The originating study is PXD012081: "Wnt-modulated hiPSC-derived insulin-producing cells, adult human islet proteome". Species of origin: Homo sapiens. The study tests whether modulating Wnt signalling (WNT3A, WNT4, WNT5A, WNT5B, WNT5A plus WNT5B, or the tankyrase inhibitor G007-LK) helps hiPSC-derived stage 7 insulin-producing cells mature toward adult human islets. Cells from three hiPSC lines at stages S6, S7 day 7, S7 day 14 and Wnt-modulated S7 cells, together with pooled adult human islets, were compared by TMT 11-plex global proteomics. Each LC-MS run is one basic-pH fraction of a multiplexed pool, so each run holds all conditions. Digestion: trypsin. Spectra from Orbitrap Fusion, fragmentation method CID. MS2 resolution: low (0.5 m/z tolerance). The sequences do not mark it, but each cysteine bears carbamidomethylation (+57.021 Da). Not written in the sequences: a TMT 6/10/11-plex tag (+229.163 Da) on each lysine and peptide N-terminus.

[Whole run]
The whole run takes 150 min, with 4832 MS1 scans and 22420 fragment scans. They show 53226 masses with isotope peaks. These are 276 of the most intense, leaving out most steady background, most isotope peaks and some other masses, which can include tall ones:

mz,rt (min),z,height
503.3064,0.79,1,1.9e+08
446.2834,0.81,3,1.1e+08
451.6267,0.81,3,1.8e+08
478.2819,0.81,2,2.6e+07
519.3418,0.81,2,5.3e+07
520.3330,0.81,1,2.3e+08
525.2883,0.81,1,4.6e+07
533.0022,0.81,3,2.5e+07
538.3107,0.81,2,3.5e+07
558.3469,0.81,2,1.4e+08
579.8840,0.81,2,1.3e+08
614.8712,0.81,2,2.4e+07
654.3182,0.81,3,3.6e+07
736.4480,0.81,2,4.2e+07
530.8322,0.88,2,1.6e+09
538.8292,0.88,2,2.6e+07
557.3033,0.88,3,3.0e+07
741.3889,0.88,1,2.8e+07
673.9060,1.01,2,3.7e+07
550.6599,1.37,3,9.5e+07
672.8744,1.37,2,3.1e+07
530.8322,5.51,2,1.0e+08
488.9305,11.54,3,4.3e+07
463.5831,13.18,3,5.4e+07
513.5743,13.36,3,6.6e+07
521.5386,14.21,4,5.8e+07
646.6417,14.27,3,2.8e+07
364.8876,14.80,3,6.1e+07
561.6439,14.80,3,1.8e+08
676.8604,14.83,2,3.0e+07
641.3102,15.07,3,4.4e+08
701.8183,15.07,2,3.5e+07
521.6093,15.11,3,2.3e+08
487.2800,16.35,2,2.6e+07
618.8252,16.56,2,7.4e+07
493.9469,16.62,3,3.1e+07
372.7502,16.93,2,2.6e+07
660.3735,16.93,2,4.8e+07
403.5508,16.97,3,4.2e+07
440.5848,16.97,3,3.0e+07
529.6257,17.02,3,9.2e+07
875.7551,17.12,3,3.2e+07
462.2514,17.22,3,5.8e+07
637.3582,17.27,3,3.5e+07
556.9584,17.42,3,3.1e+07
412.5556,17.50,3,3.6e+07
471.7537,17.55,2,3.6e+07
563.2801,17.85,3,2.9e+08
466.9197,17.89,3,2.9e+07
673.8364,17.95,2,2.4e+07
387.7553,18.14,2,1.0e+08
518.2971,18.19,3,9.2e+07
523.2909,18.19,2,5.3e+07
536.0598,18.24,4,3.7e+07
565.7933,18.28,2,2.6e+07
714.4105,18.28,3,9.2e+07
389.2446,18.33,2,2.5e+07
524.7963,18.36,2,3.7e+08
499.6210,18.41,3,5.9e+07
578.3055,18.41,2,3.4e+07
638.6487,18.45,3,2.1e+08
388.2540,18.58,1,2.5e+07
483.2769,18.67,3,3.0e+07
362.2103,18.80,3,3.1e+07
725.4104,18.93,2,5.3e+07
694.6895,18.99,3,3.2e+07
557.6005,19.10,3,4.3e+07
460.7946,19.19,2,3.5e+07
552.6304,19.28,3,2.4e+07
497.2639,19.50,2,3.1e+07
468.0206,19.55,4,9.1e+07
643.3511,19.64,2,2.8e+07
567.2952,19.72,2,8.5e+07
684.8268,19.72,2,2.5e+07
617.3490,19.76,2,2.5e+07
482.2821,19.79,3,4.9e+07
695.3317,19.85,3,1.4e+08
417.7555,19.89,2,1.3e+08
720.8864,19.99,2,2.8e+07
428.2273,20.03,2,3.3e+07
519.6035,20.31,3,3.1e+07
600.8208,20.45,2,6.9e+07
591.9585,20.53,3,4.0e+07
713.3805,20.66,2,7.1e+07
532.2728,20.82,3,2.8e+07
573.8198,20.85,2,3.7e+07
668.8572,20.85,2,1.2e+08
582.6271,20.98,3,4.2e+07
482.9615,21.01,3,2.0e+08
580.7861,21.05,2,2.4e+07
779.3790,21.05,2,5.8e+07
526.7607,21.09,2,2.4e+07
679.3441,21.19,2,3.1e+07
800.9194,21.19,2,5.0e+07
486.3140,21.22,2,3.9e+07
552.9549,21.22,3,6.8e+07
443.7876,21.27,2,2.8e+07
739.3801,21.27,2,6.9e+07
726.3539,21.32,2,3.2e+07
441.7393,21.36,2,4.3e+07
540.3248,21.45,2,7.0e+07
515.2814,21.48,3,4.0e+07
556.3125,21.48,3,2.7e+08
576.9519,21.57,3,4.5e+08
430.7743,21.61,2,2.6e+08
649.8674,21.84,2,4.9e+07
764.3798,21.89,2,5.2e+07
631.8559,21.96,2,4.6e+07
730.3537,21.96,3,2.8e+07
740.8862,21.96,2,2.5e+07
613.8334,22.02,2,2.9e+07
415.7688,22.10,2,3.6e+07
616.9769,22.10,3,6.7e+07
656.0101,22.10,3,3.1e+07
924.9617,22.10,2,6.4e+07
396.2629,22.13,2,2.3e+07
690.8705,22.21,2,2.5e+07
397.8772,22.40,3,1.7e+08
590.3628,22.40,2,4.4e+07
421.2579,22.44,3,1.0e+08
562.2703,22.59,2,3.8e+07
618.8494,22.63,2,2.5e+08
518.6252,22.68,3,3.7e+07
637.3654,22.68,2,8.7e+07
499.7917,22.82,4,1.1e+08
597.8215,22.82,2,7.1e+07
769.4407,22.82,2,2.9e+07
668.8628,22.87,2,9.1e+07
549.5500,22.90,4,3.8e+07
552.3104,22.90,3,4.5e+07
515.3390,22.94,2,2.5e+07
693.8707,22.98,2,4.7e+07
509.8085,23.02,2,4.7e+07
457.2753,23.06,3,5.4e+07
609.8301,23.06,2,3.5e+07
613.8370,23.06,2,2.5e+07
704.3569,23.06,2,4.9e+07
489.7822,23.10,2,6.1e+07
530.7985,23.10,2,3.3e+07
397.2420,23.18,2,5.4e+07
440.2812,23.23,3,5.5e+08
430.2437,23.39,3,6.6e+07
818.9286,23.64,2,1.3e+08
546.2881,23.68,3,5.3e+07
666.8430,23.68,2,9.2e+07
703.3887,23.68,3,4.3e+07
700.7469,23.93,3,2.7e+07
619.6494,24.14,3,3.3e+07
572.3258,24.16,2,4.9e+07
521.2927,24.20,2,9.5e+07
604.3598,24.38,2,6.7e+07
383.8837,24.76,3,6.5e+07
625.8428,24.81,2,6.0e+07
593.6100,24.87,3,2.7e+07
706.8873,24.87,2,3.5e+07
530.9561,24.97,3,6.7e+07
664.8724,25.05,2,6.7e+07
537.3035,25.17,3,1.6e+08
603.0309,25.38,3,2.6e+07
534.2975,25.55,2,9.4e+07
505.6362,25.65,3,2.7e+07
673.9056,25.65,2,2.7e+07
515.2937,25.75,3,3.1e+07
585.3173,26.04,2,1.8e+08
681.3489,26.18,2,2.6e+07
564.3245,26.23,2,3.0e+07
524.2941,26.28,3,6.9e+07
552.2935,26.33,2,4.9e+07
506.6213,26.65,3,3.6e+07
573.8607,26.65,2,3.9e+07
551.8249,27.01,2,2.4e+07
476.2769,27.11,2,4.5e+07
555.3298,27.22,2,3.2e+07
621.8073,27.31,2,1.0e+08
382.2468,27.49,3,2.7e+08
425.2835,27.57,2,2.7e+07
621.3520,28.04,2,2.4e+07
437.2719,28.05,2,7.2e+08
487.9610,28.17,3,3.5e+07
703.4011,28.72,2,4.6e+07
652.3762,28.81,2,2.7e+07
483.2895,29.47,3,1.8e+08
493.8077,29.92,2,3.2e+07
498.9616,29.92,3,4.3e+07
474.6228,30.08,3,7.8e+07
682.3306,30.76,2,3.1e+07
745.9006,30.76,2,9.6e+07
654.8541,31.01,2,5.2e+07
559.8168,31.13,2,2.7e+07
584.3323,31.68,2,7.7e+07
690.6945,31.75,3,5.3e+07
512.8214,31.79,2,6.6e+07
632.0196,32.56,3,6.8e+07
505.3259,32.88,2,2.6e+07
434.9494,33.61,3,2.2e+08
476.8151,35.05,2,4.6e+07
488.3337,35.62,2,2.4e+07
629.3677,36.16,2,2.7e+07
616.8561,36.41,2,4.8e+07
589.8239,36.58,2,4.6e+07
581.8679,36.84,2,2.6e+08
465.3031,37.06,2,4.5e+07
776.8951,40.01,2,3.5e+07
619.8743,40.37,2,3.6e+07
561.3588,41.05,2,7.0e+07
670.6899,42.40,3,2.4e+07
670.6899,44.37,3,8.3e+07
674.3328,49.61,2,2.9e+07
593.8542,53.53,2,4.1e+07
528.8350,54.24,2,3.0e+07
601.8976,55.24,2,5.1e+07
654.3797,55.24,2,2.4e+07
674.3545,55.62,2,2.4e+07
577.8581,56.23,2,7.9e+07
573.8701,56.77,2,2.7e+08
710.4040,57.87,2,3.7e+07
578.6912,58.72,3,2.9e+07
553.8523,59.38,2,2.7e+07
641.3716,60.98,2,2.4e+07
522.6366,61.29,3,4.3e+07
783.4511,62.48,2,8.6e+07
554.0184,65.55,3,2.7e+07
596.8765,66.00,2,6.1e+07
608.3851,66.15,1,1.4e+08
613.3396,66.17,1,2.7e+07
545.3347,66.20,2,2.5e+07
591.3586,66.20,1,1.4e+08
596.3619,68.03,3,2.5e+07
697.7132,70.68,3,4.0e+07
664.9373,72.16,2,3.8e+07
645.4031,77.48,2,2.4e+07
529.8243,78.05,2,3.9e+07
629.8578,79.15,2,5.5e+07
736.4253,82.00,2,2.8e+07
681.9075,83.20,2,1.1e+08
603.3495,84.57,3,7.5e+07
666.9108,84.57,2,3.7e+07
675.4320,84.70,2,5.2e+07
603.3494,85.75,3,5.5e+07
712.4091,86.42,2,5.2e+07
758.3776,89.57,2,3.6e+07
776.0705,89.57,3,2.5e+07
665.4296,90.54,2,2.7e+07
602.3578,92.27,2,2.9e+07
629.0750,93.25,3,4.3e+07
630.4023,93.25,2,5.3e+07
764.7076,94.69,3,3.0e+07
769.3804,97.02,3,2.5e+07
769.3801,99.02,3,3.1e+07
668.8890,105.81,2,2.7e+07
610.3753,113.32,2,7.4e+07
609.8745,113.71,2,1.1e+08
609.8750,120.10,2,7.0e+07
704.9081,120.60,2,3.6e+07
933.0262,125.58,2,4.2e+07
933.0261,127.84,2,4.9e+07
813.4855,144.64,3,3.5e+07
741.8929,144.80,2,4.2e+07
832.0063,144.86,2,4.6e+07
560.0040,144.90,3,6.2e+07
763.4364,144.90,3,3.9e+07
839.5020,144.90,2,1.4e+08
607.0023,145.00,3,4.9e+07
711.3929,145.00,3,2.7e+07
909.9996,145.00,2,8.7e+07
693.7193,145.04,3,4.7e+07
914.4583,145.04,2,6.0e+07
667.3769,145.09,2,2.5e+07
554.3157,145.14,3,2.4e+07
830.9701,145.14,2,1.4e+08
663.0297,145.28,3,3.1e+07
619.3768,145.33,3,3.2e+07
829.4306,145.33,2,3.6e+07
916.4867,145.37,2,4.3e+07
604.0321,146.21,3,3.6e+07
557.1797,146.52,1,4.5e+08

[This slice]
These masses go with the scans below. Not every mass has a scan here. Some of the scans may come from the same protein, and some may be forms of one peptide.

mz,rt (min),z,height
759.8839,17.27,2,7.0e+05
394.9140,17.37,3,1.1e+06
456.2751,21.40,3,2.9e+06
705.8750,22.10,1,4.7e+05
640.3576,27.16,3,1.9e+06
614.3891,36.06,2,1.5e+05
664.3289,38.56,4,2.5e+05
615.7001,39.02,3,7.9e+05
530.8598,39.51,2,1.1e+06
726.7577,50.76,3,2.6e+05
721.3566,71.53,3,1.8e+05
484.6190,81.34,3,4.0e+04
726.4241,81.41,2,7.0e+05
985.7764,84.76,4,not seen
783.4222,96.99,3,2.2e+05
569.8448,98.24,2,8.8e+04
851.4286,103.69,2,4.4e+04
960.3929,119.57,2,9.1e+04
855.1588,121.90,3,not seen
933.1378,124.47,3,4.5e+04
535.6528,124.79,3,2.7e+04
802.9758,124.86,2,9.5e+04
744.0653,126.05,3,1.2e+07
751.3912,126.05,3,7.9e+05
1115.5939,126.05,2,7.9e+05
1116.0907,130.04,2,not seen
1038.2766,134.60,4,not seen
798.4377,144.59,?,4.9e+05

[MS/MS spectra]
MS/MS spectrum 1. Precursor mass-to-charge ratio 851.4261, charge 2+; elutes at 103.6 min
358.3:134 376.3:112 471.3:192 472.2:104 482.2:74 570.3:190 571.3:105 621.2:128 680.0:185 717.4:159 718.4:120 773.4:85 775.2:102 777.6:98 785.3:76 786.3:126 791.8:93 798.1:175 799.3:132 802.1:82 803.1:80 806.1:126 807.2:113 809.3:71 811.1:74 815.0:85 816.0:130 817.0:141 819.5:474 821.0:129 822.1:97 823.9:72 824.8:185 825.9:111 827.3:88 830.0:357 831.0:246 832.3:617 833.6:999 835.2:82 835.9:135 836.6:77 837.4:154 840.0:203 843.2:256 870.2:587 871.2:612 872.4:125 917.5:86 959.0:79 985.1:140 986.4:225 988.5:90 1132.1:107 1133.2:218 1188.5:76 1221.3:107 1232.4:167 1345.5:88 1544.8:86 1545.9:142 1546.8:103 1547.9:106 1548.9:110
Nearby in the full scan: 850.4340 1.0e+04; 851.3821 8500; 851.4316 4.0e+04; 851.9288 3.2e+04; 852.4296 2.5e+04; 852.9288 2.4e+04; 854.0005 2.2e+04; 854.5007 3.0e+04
Peak labels:
* 482.2 = y3
* 870.2 = y7
* 358.3 = b2
* 471.3 = b3
* 570.3 = b4
* 717.4 = b5
* 832.3 = b6
* 986.4 = b8-H2O
First choice: GAIVFN(+0.98)ATSEFCR
How sure: 0.99

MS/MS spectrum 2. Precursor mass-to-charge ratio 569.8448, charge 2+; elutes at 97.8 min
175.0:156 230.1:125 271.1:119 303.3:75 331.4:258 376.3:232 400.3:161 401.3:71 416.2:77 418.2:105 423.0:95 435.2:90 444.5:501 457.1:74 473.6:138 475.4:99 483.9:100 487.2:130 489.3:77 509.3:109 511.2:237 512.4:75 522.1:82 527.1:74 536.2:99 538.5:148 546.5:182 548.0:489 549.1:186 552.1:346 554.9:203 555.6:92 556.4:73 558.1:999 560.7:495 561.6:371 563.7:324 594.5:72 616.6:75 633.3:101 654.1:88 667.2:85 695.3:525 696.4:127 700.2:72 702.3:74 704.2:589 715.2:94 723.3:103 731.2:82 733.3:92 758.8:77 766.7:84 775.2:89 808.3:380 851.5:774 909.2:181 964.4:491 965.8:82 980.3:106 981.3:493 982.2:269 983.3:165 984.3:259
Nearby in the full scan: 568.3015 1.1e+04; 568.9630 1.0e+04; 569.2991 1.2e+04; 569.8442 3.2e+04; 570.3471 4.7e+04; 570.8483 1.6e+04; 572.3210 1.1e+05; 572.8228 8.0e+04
Peak labels:
* 175.0 = y1
* 435.2 = y3
* 695.3 = y5
* 808.3 = y6
* 444.5 = b2
* 704.2 = b4
* 851.5 = b5
* 964.4 = b6
* 271.1 = y2-NH3
* 418.2 = y3-NH3
* 303.3 = a1
* 416.2 = a2
* 560.7 = precursor-H2O^2
* 696.4 = y5 isotope
First choice: TLPYFIR
How sure: 0.95

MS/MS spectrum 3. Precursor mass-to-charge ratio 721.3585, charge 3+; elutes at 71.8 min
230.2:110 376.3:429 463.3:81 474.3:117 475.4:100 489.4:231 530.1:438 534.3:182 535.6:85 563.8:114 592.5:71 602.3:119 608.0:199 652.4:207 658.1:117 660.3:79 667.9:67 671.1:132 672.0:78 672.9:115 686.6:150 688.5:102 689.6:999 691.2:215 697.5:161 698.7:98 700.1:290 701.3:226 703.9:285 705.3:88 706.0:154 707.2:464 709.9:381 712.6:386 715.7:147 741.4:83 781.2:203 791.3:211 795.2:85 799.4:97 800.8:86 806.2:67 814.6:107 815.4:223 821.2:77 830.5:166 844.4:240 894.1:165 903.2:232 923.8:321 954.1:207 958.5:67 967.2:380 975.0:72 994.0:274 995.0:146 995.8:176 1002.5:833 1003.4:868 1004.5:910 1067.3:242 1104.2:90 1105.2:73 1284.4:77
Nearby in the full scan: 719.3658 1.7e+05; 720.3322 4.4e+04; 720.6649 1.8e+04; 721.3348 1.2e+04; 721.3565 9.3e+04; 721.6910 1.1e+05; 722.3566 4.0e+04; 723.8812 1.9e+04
Peak labels: none
First choice: none found

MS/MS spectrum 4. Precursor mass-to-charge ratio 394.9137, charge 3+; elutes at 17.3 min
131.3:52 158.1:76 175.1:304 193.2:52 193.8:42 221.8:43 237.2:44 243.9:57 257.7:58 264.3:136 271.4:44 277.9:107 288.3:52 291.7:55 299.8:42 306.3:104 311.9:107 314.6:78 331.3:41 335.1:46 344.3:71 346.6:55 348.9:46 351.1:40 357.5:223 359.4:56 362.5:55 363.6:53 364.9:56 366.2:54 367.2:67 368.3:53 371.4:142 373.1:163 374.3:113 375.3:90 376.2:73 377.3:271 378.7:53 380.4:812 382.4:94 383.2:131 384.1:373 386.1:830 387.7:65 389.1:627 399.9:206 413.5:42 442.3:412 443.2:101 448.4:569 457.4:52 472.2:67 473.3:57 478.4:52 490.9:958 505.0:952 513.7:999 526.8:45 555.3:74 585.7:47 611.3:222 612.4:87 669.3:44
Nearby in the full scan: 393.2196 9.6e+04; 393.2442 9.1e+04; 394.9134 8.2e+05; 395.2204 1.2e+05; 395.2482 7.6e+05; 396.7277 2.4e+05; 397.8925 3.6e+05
Peak labels:
* 175.1 = y1
* 288.3 = y2
* 442.3 = y4
* 555.3 = y5
* 669.3 = y7
* 386.1 = b1
* 371.4 = b5^2
* 399.9 = b6^2
* 448.4 = b7^2
* 505.0 = b8^2
* 389.1 = precursor-H2O^3
* 443.2 = y4 isotope
First choice: RQGGLGPIR
How sure: 0.99

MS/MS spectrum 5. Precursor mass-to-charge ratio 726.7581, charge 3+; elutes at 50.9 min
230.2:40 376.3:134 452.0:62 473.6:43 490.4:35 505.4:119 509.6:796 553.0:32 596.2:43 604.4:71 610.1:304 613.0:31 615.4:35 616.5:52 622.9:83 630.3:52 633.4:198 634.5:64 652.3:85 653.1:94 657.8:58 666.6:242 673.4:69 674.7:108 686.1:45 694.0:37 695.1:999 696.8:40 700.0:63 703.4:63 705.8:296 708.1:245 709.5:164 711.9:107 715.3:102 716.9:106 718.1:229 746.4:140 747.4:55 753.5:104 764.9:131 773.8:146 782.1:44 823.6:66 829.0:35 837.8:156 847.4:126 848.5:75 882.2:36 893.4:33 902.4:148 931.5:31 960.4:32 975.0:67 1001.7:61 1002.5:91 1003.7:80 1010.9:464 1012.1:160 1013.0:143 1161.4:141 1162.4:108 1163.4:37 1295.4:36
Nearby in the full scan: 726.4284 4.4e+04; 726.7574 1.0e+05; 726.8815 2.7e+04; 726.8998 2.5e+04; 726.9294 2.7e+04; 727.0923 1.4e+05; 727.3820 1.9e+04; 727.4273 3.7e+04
Peak labels:
* 376.3 = y1
* 505.4 = y2
* 633.4 = y3
* 746.4 = y4
* 847.4 = y5
* 703.4 = y10^2
* 882.2 = y11^2
* 931.5 = y12^2
* 452.0 = b4^2
* 509.6 = b5^2
* 553.0 = b6^2
* 610.1 = b7^2
* 666.6 = b8^2
* 716.9 = b9^2
* 773.8 = b10^2
* 837.8 = b11^2
* 708.1 = b9-H2O^2
* 764.9 = b10-NH3^2 or b10-H2O^2
* 902.4 = b12^2 or b4
* 634.5 = y3 isotope
* 747.4 = y4 isotope
* 848.5 = y5 isotope
First choice: SVKEDSNLTLQEK
How sure: 0.99

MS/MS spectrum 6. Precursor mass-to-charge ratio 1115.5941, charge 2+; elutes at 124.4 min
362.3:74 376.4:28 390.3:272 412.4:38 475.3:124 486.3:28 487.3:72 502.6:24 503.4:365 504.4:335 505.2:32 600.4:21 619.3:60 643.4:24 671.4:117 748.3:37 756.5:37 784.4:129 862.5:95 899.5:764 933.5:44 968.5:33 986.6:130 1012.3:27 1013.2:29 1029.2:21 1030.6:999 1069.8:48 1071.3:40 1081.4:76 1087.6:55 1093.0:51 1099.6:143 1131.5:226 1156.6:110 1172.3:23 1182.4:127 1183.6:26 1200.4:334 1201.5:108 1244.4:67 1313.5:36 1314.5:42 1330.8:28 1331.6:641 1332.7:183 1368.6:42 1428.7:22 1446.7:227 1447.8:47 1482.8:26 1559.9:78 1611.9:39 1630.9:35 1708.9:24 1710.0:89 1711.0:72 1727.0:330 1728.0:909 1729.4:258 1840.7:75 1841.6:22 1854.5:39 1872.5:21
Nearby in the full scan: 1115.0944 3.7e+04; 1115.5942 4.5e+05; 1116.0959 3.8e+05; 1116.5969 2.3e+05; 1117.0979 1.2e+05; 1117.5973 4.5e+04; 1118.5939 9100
Peak labels:
* 376.4 = y1
* 504.4 = y2
* 619.3 = y3
* 748.3 = y4
* 862.5 = y5
* 933.5 = y6
* 1030.6 = y7
* 1131.5 = y8
* 1331.6 = y10
* 1446.7 = y11
* 1559.9 = y12
* 1630.9 = y13
* 1728.0 = y14
* 390.3 = b1
* 503.4 = b2
* 600.4 = b3
* 671.4 = b4
* 784.4 = b5
* 899.5 = b6
* 986.6 = b7
* 1099.6 = b8
* 1482.8 = b12
* 1611.9 = b13
* 1727.0 = b14
* 487.3 = y2-NH3
* 1428.7 = y11-H2O
* 968.5 = b7-H2O
* 1183.6 = b9-NH3
* 1708.9 = b14-H2O
* 362.3 = a1
* 475.3 = a2
* 643.4 = a4
* 756.5 = a5
* 1710.0 = y14-H2O or b14-NH3
* 505.2 = y2 isotope
* 1332.7 = y10 isotope
* 1447.8 = y11 isotope
First choice: CIPALDSLTPANEDQK
How sure: 0.99

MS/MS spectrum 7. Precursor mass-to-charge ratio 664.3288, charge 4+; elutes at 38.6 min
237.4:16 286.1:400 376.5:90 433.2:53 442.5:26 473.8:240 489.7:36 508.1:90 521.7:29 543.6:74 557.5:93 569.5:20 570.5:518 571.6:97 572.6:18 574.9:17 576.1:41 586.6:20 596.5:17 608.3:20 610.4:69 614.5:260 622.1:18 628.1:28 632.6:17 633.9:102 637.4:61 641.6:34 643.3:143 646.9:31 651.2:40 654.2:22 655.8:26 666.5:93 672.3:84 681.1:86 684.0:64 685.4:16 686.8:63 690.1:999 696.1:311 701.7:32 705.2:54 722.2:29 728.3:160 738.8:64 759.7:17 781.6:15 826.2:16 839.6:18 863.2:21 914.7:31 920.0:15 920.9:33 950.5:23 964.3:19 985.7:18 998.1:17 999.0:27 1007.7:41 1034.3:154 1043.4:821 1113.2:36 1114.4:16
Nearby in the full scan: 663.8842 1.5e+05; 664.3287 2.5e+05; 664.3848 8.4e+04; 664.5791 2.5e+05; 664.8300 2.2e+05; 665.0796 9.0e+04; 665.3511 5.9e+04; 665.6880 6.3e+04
Peak labels:
* 376.5 = y1
* 570.5 = y3
* 286.1 = y3^2
* 641.6 = y4
* 696.1 = y10^2
* 701.7 = b11^2
* 863.2 = b13^2
* 920.9 = b14^2
* 1007.7 = b16^2
* 672.3 = b16^3
* 1043.4 = b17^2
* 1034.3 = b17-H2O^2
* 643.3 = b15^3 or y15^3
* 728.3 = b18^3 or y5
* 571.6 = y3 isotope
First choice: DAPVDHLGTEHCYDSSAPPK
How sure: 0.99

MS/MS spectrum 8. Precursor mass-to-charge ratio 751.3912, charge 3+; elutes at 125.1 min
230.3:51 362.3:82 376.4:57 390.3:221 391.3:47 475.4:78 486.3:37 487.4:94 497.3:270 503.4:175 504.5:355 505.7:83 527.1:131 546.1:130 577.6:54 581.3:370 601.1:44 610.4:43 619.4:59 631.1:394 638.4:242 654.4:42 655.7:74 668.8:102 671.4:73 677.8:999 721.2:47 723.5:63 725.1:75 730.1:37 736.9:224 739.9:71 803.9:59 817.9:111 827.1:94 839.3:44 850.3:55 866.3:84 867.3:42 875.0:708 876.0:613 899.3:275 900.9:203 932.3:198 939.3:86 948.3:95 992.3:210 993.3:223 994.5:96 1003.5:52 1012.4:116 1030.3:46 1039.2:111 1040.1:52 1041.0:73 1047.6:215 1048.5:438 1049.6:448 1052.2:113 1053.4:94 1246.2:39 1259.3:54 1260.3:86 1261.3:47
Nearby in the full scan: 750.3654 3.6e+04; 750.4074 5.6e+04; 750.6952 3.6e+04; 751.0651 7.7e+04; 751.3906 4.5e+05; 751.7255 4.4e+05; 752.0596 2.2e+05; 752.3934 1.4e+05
Against scan 6, this peptide measures about 21.98 Da heavier. The peaks in common include that scan's b1, b2, b4, b6, y1, y2 and y3.
Peak labels:
* 376.4 = y1
* 504.5 = y2
* 619.4 = y3
* 527.1 = y7^2
* 577.6 = y8^2
* 677.8 = y10^2
* 827.1 = y13^2
* 932.3 = y15^2
* 390.3 = b1
* 503.4 = b2
* 671.4 = b4
* 899.3 = b6
* 601.1 = b9^2
* 875.0 = b14^2
* 939.3 = b15^2
* 487.4 = y2-NH3
* 362.3 = a1
* 475.4 = a2
* 817.9 = b13^2 or y13-H2O^2
* 391.3 = b1 isotope
* 505.7 = y2 isotope
First choice: CIPALDSLTPANEDQK + a sodium ion in place of a proton (+21.982 Da) (site open)
How sure: 0.90

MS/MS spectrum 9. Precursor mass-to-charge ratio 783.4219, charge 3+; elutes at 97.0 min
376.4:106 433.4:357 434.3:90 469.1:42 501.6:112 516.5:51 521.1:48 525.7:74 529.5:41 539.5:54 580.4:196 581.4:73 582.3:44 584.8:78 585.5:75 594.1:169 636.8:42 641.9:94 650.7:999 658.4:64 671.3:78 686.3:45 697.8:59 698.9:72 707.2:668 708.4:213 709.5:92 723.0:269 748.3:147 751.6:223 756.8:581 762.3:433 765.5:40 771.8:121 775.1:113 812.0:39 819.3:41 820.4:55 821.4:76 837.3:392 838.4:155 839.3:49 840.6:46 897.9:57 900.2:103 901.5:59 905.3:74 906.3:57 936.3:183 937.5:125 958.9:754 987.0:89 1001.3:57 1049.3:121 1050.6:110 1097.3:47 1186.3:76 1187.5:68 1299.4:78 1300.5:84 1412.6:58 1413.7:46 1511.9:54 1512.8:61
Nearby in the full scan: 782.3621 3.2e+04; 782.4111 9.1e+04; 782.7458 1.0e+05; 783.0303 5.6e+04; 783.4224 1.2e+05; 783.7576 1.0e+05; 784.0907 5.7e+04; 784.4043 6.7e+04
Peak labels:
* 376.4 = y1
* 433.4 = y2
* 580.4 = y3
* 837.3 = y5
* 936.3 = y6
* 1049.3 = y7
* 658.4 = b4
* 900.2 = b6
* 1001.3 = b7
* 594.1 = b9^2
* 1299.4 = b10
* 650.7 = b10^2
* 1412.6 = b11
* 707.2 = b11^2
* 1511.9 = b12
* 756.8 = b12^2
* 958.9 = b15^2
* 987.0 = b16^2
* 819.3 = y5-H2O
* 820.4 = y5-NH3
* 584.8 = b9-H2O^2
* 697.8 = b11-H2O^2
* 812.0 = b13-H2O^2
* 434.3 = y2 isotope
* 581.4 = y3 isotope
* 838.4 = y5 isotope
* 1413.7 = b11 isotope
* 1512.8 = b12 isotope
First choice: ADELNQTGQILVEQM(+15.99)GK
How sure: 0.99

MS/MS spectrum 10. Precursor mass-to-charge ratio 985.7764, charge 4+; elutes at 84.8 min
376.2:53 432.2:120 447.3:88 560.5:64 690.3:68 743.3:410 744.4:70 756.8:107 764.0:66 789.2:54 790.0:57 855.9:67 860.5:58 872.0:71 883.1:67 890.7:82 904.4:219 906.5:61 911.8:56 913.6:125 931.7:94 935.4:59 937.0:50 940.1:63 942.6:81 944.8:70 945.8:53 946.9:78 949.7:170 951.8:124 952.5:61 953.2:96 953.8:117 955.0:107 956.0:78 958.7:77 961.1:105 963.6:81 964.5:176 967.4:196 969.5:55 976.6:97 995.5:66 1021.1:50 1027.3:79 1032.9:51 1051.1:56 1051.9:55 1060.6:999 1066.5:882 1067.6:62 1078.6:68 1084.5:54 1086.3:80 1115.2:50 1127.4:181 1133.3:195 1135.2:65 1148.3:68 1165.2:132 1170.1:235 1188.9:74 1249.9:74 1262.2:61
Peak labels:
* 376.2 = y1
* 447.3 = y2
* 560.5 = y3
* 860.5 = y6
* 958.7 = y17^2
* 1066.5 = y24^3
* 432.2 = b2
* 743.3 = b5
* 1135.2 = b14^2
* 1060.6 = y24-H2O^3
* 744.4 = b5 isotope
First choice: SDPVDPDKEPEKEDVSASGPSPEATQLAK
How sure: 0.99

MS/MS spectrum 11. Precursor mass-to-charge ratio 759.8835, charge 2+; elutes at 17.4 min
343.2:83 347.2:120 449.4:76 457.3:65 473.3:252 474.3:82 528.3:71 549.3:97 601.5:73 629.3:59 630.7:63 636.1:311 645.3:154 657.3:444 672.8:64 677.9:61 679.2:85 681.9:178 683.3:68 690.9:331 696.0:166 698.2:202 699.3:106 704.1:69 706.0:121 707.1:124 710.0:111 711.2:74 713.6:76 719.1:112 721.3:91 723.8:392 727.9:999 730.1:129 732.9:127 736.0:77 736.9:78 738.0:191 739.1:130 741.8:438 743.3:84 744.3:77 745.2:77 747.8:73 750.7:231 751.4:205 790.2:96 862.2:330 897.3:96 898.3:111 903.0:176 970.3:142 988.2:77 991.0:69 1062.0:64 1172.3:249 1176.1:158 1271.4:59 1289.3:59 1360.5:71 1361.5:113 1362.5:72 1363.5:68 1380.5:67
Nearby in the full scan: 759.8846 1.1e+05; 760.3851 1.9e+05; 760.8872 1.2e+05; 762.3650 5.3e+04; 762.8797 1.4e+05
Peak labels:
* 347.2 = y3
* 549.3 = y5
* 677.9 = y6
* 862.2 = y8
* 1176.1 = y11
* 343.2 = b1
* 457.3 = b2
* 528.3 = b3
* 657.3 = b4
* 970.3 = b7
* 1172.3 = b9
* 629.3 = a4
* 750.7 = precursor-H2O^2
First choice: INAEPSESDTAR
How sure: 0.99

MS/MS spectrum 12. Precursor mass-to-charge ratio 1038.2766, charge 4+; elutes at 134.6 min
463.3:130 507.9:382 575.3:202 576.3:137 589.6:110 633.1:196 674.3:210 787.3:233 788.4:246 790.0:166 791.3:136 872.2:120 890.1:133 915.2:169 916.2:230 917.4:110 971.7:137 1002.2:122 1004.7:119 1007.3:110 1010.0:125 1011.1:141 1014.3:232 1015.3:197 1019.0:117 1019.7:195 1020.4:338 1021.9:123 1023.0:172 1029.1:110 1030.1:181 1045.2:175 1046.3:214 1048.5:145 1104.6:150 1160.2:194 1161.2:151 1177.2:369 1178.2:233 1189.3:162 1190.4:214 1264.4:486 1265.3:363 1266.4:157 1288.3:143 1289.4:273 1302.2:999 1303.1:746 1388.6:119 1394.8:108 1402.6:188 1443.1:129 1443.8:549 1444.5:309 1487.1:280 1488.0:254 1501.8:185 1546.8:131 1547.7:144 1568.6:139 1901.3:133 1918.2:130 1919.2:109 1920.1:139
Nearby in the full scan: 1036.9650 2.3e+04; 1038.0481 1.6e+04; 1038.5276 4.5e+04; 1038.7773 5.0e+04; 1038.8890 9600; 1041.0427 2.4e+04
Peak labels:
* 463.3 = y2
* 890.1 = y6
* 790.0 = y14^2
* 1104.6 = y20^2
* 1302.2 = y24^2
* 1394.8 = y26^2
* 1443.1 = y27^2
* 1487.1 = y28^2
* 1568.6 = y29^2
* 1014.3 = b11
* 1177.2 = b12
* 1264.4 = b13
* 971.7 = b20^2
* 674.3 = y4-NH3
* 1019.0 = b21-H2O^2
* 1189.3 = y10 or y22^2
* 1178.2 = b12 isotope
* 1265.3 = b13 isotope
First choice: ASGAGGAGGQAYSPGQPQGLLGPQAYGQGFGGGQAQDLSK as its M+1 isotope
How sure: 0.90

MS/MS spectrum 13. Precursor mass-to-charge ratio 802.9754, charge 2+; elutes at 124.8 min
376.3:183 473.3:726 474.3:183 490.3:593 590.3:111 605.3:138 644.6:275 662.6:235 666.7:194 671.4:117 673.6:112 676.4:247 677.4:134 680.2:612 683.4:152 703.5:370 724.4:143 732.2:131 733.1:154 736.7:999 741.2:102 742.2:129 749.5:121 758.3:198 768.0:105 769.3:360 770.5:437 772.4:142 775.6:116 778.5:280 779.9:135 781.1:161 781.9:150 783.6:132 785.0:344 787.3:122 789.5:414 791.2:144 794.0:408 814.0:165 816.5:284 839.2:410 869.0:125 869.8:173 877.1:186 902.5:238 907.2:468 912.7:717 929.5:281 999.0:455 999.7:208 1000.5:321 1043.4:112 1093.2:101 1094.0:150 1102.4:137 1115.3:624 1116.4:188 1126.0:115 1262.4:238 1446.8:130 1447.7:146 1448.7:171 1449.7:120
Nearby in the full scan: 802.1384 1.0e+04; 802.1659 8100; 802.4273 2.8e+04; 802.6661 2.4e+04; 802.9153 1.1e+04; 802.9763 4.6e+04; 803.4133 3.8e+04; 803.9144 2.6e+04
Peak labels:
* 376.3 = y1
* 490.3 = y2
* 605.3 = y3
* 676.4 = y4
* 789.5 = y5
* 902.5 = y6
* 1102.4 = y8
* 1262.4 = y9
* 590.3 = b3
* 703.5 = b4
* 816.5 = b5
* 929.5 = b6
* 1000.5 = b7
* 772.4 = y5-NH3
* 794.0 = precursor-H2O^2
* 677.4 = y4 isotope
First choice: ICSLILADNK
How sure: 0.99

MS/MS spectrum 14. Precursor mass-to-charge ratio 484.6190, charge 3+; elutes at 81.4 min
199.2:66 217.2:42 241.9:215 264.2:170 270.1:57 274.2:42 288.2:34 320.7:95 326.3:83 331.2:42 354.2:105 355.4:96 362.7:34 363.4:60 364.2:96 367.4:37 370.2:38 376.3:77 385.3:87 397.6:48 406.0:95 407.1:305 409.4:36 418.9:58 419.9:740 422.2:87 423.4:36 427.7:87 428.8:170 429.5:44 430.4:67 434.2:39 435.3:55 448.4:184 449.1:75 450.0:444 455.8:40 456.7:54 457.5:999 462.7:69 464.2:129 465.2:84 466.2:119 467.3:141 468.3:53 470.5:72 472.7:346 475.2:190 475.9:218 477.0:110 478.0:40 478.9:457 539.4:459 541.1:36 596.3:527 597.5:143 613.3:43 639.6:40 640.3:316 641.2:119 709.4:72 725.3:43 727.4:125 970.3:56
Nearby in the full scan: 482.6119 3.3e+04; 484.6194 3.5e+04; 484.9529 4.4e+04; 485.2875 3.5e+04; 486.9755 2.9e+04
Peak labels:
* 288.2 = y2
* 385.3 = y3
* 241.9 = y4^2
* 539.4 = y5
* 596.3 = y6
* 725.3 = y7
* 363.4 = y7^2
* 407.1 = y8^2
* 430.4 = b2
* 264.2 = b3^2
* 640.3 = b4
* 320.7 = b4^2
* 727.4 = b5
* 364.2 = b5^2
* 428.8 = b6^2
* 457.5 = b7^2
* 464.2 = y4-H2O
* 354.2 = y7-H2O^2
* 709.4 = b5-H2O
* 419.9 = b6-H2O^2
* 448.4 = b7-H2O^2
* 478.9 = precursor-H2O^3
* 597.5 = y6 isotope
* 641.2 = b4 isotope
First choice: SLPLSEGGPPLR
How sure: 0.99

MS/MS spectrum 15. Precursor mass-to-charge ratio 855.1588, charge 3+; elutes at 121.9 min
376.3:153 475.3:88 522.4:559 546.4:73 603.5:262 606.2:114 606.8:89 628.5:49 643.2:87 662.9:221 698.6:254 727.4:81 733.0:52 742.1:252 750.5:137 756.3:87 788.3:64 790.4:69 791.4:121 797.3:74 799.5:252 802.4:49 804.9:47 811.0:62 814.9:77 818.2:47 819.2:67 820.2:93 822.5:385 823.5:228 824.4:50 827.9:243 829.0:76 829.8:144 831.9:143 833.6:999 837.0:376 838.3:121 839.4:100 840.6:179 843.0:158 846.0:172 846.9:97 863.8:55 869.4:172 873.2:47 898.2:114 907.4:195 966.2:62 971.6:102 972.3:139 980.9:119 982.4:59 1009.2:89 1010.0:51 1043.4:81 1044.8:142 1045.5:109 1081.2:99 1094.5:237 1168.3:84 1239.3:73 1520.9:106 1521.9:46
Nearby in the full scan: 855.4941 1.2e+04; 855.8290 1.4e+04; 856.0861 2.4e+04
Peak labels:
* 376.3 = y1
* 475.3 = y2
* 546.4 = y3
* 603.5 = y4
* 750.5 = y5
* 1520.9 = y13
* 522.4 = b5^2
* 606.8 = b7^2
* 662.9 = b8^2
* 698.6 = b9^2
* 742.1 = b10^2
* 907.4 = b13^2
* 1045.5 = b16^2
* 1094.5 = b17^2
* 733.0 = b10-H2O^2
* 790.4 = b11-H2O^2
* 972.3 = b14-H2O^2
* 799.5 = b11^2 or b3
* 980.9 = b14^2 or y17-NH3^2
* 1521.9 = y13 isotope
First choice: KVLEDPAIASDESFGAVK
How sure: 0.99

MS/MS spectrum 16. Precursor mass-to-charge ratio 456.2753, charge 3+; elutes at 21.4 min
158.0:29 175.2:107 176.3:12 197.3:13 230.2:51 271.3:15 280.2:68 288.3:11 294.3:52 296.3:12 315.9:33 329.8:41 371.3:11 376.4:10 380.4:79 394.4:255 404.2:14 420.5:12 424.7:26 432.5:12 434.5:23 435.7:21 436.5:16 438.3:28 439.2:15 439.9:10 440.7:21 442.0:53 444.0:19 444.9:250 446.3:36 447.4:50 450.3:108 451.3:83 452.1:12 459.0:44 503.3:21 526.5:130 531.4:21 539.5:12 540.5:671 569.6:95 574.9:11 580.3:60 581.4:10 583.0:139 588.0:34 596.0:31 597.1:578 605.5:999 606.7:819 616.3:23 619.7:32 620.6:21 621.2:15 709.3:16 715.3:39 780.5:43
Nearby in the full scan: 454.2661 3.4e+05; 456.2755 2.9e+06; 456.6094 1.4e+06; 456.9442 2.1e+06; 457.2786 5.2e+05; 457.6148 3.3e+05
Peak labels:
* 175.2 = y1
* 580.3 = y4
* 780.5 = y6
* 294.3 = b1^2
* 329.8 = b2^2
* 394.4 = b3^2
* 459.0 = b4^2
* 540.5 = b5^2
* 597.1 = b6^2
* 581.4 = y4 isotope
First choice: KAEEYLR
How sure: 0.99

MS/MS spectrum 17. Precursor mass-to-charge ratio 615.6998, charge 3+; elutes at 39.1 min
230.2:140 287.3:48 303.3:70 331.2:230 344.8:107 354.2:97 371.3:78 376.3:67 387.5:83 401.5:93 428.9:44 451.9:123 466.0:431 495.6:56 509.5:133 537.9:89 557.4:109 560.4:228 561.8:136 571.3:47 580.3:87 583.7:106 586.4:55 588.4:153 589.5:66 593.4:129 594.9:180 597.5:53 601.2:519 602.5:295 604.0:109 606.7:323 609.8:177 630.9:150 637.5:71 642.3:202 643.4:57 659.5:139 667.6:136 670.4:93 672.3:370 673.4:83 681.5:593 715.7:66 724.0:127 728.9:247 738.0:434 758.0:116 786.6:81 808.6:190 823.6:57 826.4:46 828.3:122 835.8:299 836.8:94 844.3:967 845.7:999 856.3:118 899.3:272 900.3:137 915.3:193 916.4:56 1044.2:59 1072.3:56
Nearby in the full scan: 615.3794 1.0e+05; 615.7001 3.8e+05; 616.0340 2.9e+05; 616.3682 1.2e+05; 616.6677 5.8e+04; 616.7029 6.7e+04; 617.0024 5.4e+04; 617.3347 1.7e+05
Peak labels:
* 371.3 = y3
* 642.3 = y6
* 828.3 = y8
* 915.3 = y9
* 758.0 = y12^2
* 331.2 = b1
* 344.8 = b2^2
* 401.5 = b3^2
* 466.0 = b4^2
* 509.5 = b5^2
* 537.9 = b6^2
* 602.5 = b7^2
* 630.9 = b8^2
* 681.5 = b9^2
* 738.0 = b10^2
* 786.6 = b11^2
* 354.2 = y3-NH3
* 670.4 = b2-H2O
* 593.4 = b7-H2O^2
* 672.3 = b9-H2O^2
* 728.9 = b10-H2O^2
* 303.3 = a1
* 609.8 = precursor-H2O^3
* 643.4 = y6 isotope
* 916.4 = y9 isotope
First choice: TKIESGEGTIPVR
How sure: 0.99

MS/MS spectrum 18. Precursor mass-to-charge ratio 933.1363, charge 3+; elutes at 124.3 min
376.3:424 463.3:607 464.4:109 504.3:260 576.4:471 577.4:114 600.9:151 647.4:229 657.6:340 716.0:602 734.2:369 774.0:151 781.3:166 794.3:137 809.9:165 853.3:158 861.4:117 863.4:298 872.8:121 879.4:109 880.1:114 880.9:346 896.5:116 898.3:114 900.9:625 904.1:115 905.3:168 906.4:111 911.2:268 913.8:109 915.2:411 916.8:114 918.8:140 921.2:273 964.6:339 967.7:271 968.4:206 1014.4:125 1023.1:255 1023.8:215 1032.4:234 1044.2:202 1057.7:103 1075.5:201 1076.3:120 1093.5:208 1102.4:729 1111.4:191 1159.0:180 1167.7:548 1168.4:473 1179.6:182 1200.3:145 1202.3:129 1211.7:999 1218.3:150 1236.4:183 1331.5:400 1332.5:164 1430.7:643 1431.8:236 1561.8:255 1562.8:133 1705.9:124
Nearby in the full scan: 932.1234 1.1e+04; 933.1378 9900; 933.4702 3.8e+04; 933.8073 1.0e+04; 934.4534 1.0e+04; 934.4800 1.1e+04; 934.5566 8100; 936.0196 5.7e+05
Peak labels:
* 376.3 = y1
* 463.3 = y2
* 576.4 = y3
* 647.4 = y4
* 964.6 = y7
* 1179.6 = y9
* 734.2 = y12^2
* 794.3 = b5
* 1331.5 = b10
* 1430.7 = b11
* 716.0 = b11^2
* 1561.8 = b12
* 809.9 = b13^2
* 1705.9 = b14
* 1032.4 = b17^2
* 1111.4 = b19^2
* 1168.4 = b20^2
* 1211.7 = b21^2
* 1102.4 = b19-H2O^2
* 853.3 = b14^2 or a6
* 863.4 = y6 or b6-H2O
* 464.4 = y2 isotope
* 577.4 = y3 isotope
* 1332.5 = b10 isotope
* 1431.8 = b11 isotope
* 1562.8 = b12 isotope
First choice: TGDQYSYSSLVMGSQTESALSK
How sure: 0.99

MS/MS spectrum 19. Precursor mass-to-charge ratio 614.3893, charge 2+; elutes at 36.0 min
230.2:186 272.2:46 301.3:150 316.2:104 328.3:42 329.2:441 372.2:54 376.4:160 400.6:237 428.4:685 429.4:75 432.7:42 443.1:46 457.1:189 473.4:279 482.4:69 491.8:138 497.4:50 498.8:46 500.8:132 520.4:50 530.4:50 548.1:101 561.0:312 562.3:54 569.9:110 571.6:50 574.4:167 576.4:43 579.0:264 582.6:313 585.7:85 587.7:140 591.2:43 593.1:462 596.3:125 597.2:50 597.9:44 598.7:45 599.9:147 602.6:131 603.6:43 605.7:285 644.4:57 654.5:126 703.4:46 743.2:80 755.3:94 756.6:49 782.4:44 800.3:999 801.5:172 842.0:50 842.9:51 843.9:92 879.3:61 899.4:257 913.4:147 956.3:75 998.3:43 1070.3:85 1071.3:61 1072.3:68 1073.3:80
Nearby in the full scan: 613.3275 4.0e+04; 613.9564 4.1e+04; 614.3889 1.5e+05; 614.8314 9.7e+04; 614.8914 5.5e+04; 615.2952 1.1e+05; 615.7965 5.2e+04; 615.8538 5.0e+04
Peak labels:
* 376.4 = y1
* 473.4 = y2
* 574.4 = y3
* 703.4 = y4
* 800.3 = y5
* 899.4 = y6
* 329.2 = b1
* 428.4 = b2
* 654.5 = b4
* 755.3 = b5
* 782.4 = y5-H2O
* 301.3 = a1
* 497.4 = a3
* 605.7 = precursor-H2O^2
* 429.4 = b2 isotope
* 801.5 = y5 isotope
First choice: VVPETPK
How sure: 0.99

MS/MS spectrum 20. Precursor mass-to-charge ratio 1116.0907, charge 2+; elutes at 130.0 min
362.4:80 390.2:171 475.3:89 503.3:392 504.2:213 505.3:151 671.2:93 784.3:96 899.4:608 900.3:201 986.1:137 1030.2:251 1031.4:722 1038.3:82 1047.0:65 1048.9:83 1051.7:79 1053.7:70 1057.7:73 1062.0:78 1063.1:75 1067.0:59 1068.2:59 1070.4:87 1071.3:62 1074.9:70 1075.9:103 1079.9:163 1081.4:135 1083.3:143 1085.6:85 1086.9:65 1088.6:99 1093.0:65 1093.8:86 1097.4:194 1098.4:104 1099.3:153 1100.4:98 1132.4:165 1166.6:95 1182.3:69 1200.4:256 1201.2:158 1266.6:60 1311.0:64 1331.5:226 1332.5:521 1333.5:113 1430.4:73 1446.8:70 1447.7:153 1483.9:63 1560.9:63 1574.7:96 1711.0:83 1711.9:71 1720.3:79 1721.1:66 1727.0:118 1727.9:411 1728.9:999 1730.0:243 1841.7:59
Relative to scan 6, this peptide measures about 0.99 Da heavier. Recurring here: that scan's b1, b2, b4, b5, b6 and b8.
Peak labels:
* 1031.4 = y7
* 1132.4 = y8
* 1332.5 = y10
* 1447.7 = y11
* 1560.9 = y12
* 1728.9 = y14
* 1841.7 = y15
* 390.2 = b1
* 503.3 = b2
* 671.2 = b4
* 784.3 = b5
* 899.4 = b6
* 1099.3 = b8
* 1200.4 = b9
* 1727.9 = b14
* 1081.4 = b8-H2O
* 475.3 = a2
* 900.3 = b6 isotope
* 1100.4 = b8 isotope
* 1201.2 = b9 isotope
* 1333.5 = y10 isotope
* 1730.0 = y14 isotope
First choice: CIPALDSLTPAN(+0.98)EDQK
How sure: 0.90
Runners-up: CIPALDSLTPANEDQ(+0.98)K, 0.05
Localization is not certain.

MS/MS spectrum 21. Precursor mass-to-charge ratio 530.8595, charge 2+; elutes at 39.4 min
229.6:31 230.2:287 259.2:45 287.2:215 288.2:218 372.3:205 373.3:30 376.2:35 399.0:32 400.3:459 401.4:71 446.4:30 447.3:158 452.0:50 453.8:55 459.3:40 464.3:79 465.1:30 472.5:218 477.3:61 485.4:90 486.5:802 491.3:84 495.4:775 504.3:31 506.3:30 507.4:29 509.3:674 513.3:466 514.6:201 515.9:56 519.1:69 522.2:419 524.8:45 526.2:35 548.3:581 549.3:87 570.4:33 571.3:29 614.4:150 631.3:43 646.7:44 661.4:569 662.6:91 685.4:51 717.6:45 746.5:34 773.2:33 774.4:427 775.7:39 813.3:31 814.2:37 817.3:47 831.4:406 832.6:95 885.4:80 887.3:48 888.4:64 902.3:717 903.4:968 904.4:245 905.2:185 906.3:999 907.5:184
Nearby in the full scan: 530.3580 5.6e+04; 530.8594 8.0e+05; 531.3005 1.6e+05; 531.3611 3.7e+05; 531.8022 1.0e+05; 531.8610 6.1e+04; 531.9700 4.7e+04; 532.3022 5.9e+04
Peak labels:
* 288.2 = y2
* 661.4 = y5
* 774.4 = y6
* 287.2 = b1
* 400.3 = b2
* 259.2 = a1
* 372.3 = a2
* 522.2 = precursor-H2O^2
* 662.6 = y5 isotope
First choice: GLFLLLR
How sure: 0.75
Runners-up: GIFLLIR, 0.15
The sequence fits with Ile and with Leu.

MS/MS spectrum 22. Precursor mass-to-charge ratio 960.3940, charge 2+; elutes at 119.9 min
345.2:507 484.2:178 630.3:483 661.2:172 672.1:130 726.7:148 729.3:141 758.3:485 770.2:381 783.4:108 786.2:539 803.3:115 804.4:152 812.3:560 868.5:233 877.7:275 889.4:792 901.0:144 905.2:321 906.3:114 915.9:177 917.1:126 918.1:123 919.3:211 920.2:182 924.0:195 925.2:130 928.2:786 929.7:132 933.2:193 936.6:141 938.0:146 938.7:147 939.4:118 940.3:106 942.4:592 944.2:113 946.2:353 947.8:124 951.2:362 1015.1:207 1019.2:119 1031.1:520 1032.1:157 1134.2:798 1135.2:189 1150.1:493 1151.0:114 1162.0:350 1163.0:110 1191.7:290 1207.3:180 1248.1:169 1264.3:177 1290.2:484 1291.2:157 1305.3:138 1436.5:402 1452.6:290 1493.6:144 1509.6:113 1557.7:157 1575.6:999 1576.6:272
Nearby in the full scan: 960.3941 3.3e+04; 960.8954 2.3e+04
Peak labels:
* 672.1 = y7
* 729.3 = y8
* 786.2 = y9
* 1031.1 = y12
* 1162.0 = y13
* 1290.2 = y15
* 1575.6 = y18
* 345.2 = b1
* 630.3 = b4
* 758.3 = b6
* 889.4 = b7
* 946.2 = b8
* 1134.2 = b10
* 1305.3 = b13
* 1452.6 = b14
* 1509.6 = b15
* 928.2 = b8-H2O
* 951.2 = precursor-H2O^2
* 1032.1 = y12 isotope
* 1135.2 = b10 isotope
* 1163.0 = y13 isotope
* 1291.2 = y15 isotope
* 1576.6 = y18 isotope
First choice: DPGMGAMGGMGGGM(+15.99)GGGMF
How sure: 0.55
Runners-up: DPGMGAMGGMGGGMGGGM(+15.99)F, 0.35; DPGMGAMGGM(+15.99)GGGMGGGMF, 0.05
Localization is not certain.

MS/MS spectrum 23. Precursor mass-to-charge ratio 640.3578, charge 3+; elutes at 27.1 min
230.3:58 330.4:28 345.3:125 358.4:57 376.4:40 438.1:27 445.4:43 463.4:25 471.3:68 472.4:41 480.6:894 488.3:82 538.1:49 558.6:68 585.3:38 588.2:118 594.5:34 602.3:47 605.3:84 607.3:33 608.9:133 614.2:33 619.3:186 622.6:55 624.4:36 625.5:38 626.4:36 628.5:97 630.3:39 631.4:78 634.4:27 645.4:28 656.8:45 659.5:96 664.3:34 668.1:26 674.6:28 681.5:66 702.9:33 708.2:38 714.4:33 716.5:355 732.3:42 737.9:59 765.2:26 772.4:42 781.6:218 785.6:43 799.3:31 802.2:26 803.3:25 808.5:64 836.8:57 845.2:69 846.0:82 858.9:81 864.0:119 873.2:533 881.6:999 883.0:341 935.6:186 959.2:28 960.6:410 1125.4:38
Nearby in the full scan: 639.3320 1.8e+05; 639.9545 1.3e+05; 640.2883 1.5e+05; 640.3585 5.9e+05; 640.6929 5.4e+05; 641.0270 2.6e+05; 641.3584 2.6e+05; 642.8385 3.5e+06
Peak labels:
* 488.3 = y4
* 602.3 = y5
* 480.6 = y6^2
* 538.1 = y7^2
* 594.5 = y8^2
* 681.5 = y10^2
* 781.6 = y12^2
* 358.4 = b1
* 445.4 = b2
* 558.6 = b3
* 645.4 = b4
* 960.6 = b7
* 659.5 = b8^2
* 716.5 = b9^2
* 765.2 = b10^2
* 808.5 = b11^2
* 873.2 = b12^2
* 628.5 = b4-NH3
* 864.0 = b12-H2O^2
* 330.4 = a1
First choice: QSLSSIDKNPSER
How sure: 0.99

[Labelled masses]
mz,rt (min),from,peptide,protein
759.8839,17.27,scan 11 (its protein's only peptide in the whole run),INAEPSESDTAR,AGTPBP1 (rests on one peptide)
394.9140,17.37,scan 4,RQGGLGPIR,PRDX4
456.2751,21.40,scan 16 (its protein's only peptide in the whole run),KAEEYLR,ORC6 (rests on one peptide)
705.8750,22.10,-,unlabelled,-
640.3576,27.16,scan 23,QSLSSIDKNPSER,ARFGEF2
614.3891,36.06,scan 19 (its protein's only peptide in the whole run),VVPETPK,AMER2 (rests on one peptide)
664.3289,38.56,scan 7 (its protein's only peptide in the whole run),DAPVDHLGTEHCYDSSAPPK,NTHL1 (rests on one peptide)
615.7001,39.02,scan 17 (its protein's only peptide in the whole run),TKIESGEGTIPVR,ADARB1 (rests on one peptide)
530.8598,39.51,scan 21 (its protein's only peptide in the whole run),GLFLLLR (I or L uncertain),VWA5B2 (or a close relative) (rests on one peptide)
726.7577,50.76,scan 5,SVKEDSNLTLQEK,IQGAP1
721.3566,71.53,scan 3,unlabelled,-
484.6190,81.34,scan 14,SLPLSEGGPPLR,SPEN
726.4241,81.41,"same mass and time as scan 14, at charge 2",SLPLSEGGPPLR,SPEN
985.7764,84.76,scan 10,SDPVDPDKEPEKEDVSASGPSPEATQLAK,SPEN
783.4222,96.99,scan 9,ADELNQTGQILVEQM(+15.99)GK,UTRN
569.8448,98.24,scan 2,TLPYFIR,XPO6
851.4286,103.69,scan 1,GAIVFN(+0.98)ATSEFCR,SART1
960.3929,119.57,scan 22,DPGMGAMGGMGGGM(+15.99)GGGMF (site uncertain),HSPD1
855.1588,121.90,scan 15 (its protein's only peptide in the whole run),KVLEDPAIASDESFGAVK,NADK (rests on one peptide)
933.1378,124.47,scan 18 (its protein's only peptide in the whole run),TGDQYSYSSLVMGSQTESALSK,LCOR (rests on one peptide)
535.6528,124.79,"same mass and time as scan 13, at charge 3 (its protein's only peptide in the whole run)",ICSLILADNK,IPO4 (rests on one peptide)
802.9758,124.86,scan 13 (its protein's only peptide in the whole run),ICSLILADNK,IPO4 (rests on one peptide)
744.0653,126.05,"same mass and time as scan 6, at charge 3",CIPALDSLTPANEDQK,HSPD1
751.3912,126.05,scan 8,"CIPALDSLTPANEDQK and a sodium ion in place of a proton (+21.982 Da), position not fixed by the fragments",HSPD1
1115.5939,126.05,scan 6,CIPALDSLTPANEDQK,HSPD1
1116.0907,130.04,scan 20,CIPALDSLTPAN(+0.98)EDQK (site uncertain),HSPD1
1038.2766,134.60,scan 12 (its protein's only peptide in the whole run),ASGAGGAGGQAYSPGQPQGLLGPQAYGQGFGGGQAQDLSK as its M+1 isotope,PRR12 (rests on one peptide)
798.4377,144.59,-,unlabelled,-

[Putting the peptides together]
- Scans 6, 8, 20 and 22: 2 peptides of 60 kDa heat shock protein, mitochondrial (HSPD1, P10809). These scans cover residues 447-462 and 555-573 of its 573 residues.
- Scans 10 and 14: 2 peptides of Msx2-interacting protein (SPEN, Q96T58). These scans cover residues 2139-2167 and 3537-3548 of its 3664 residues.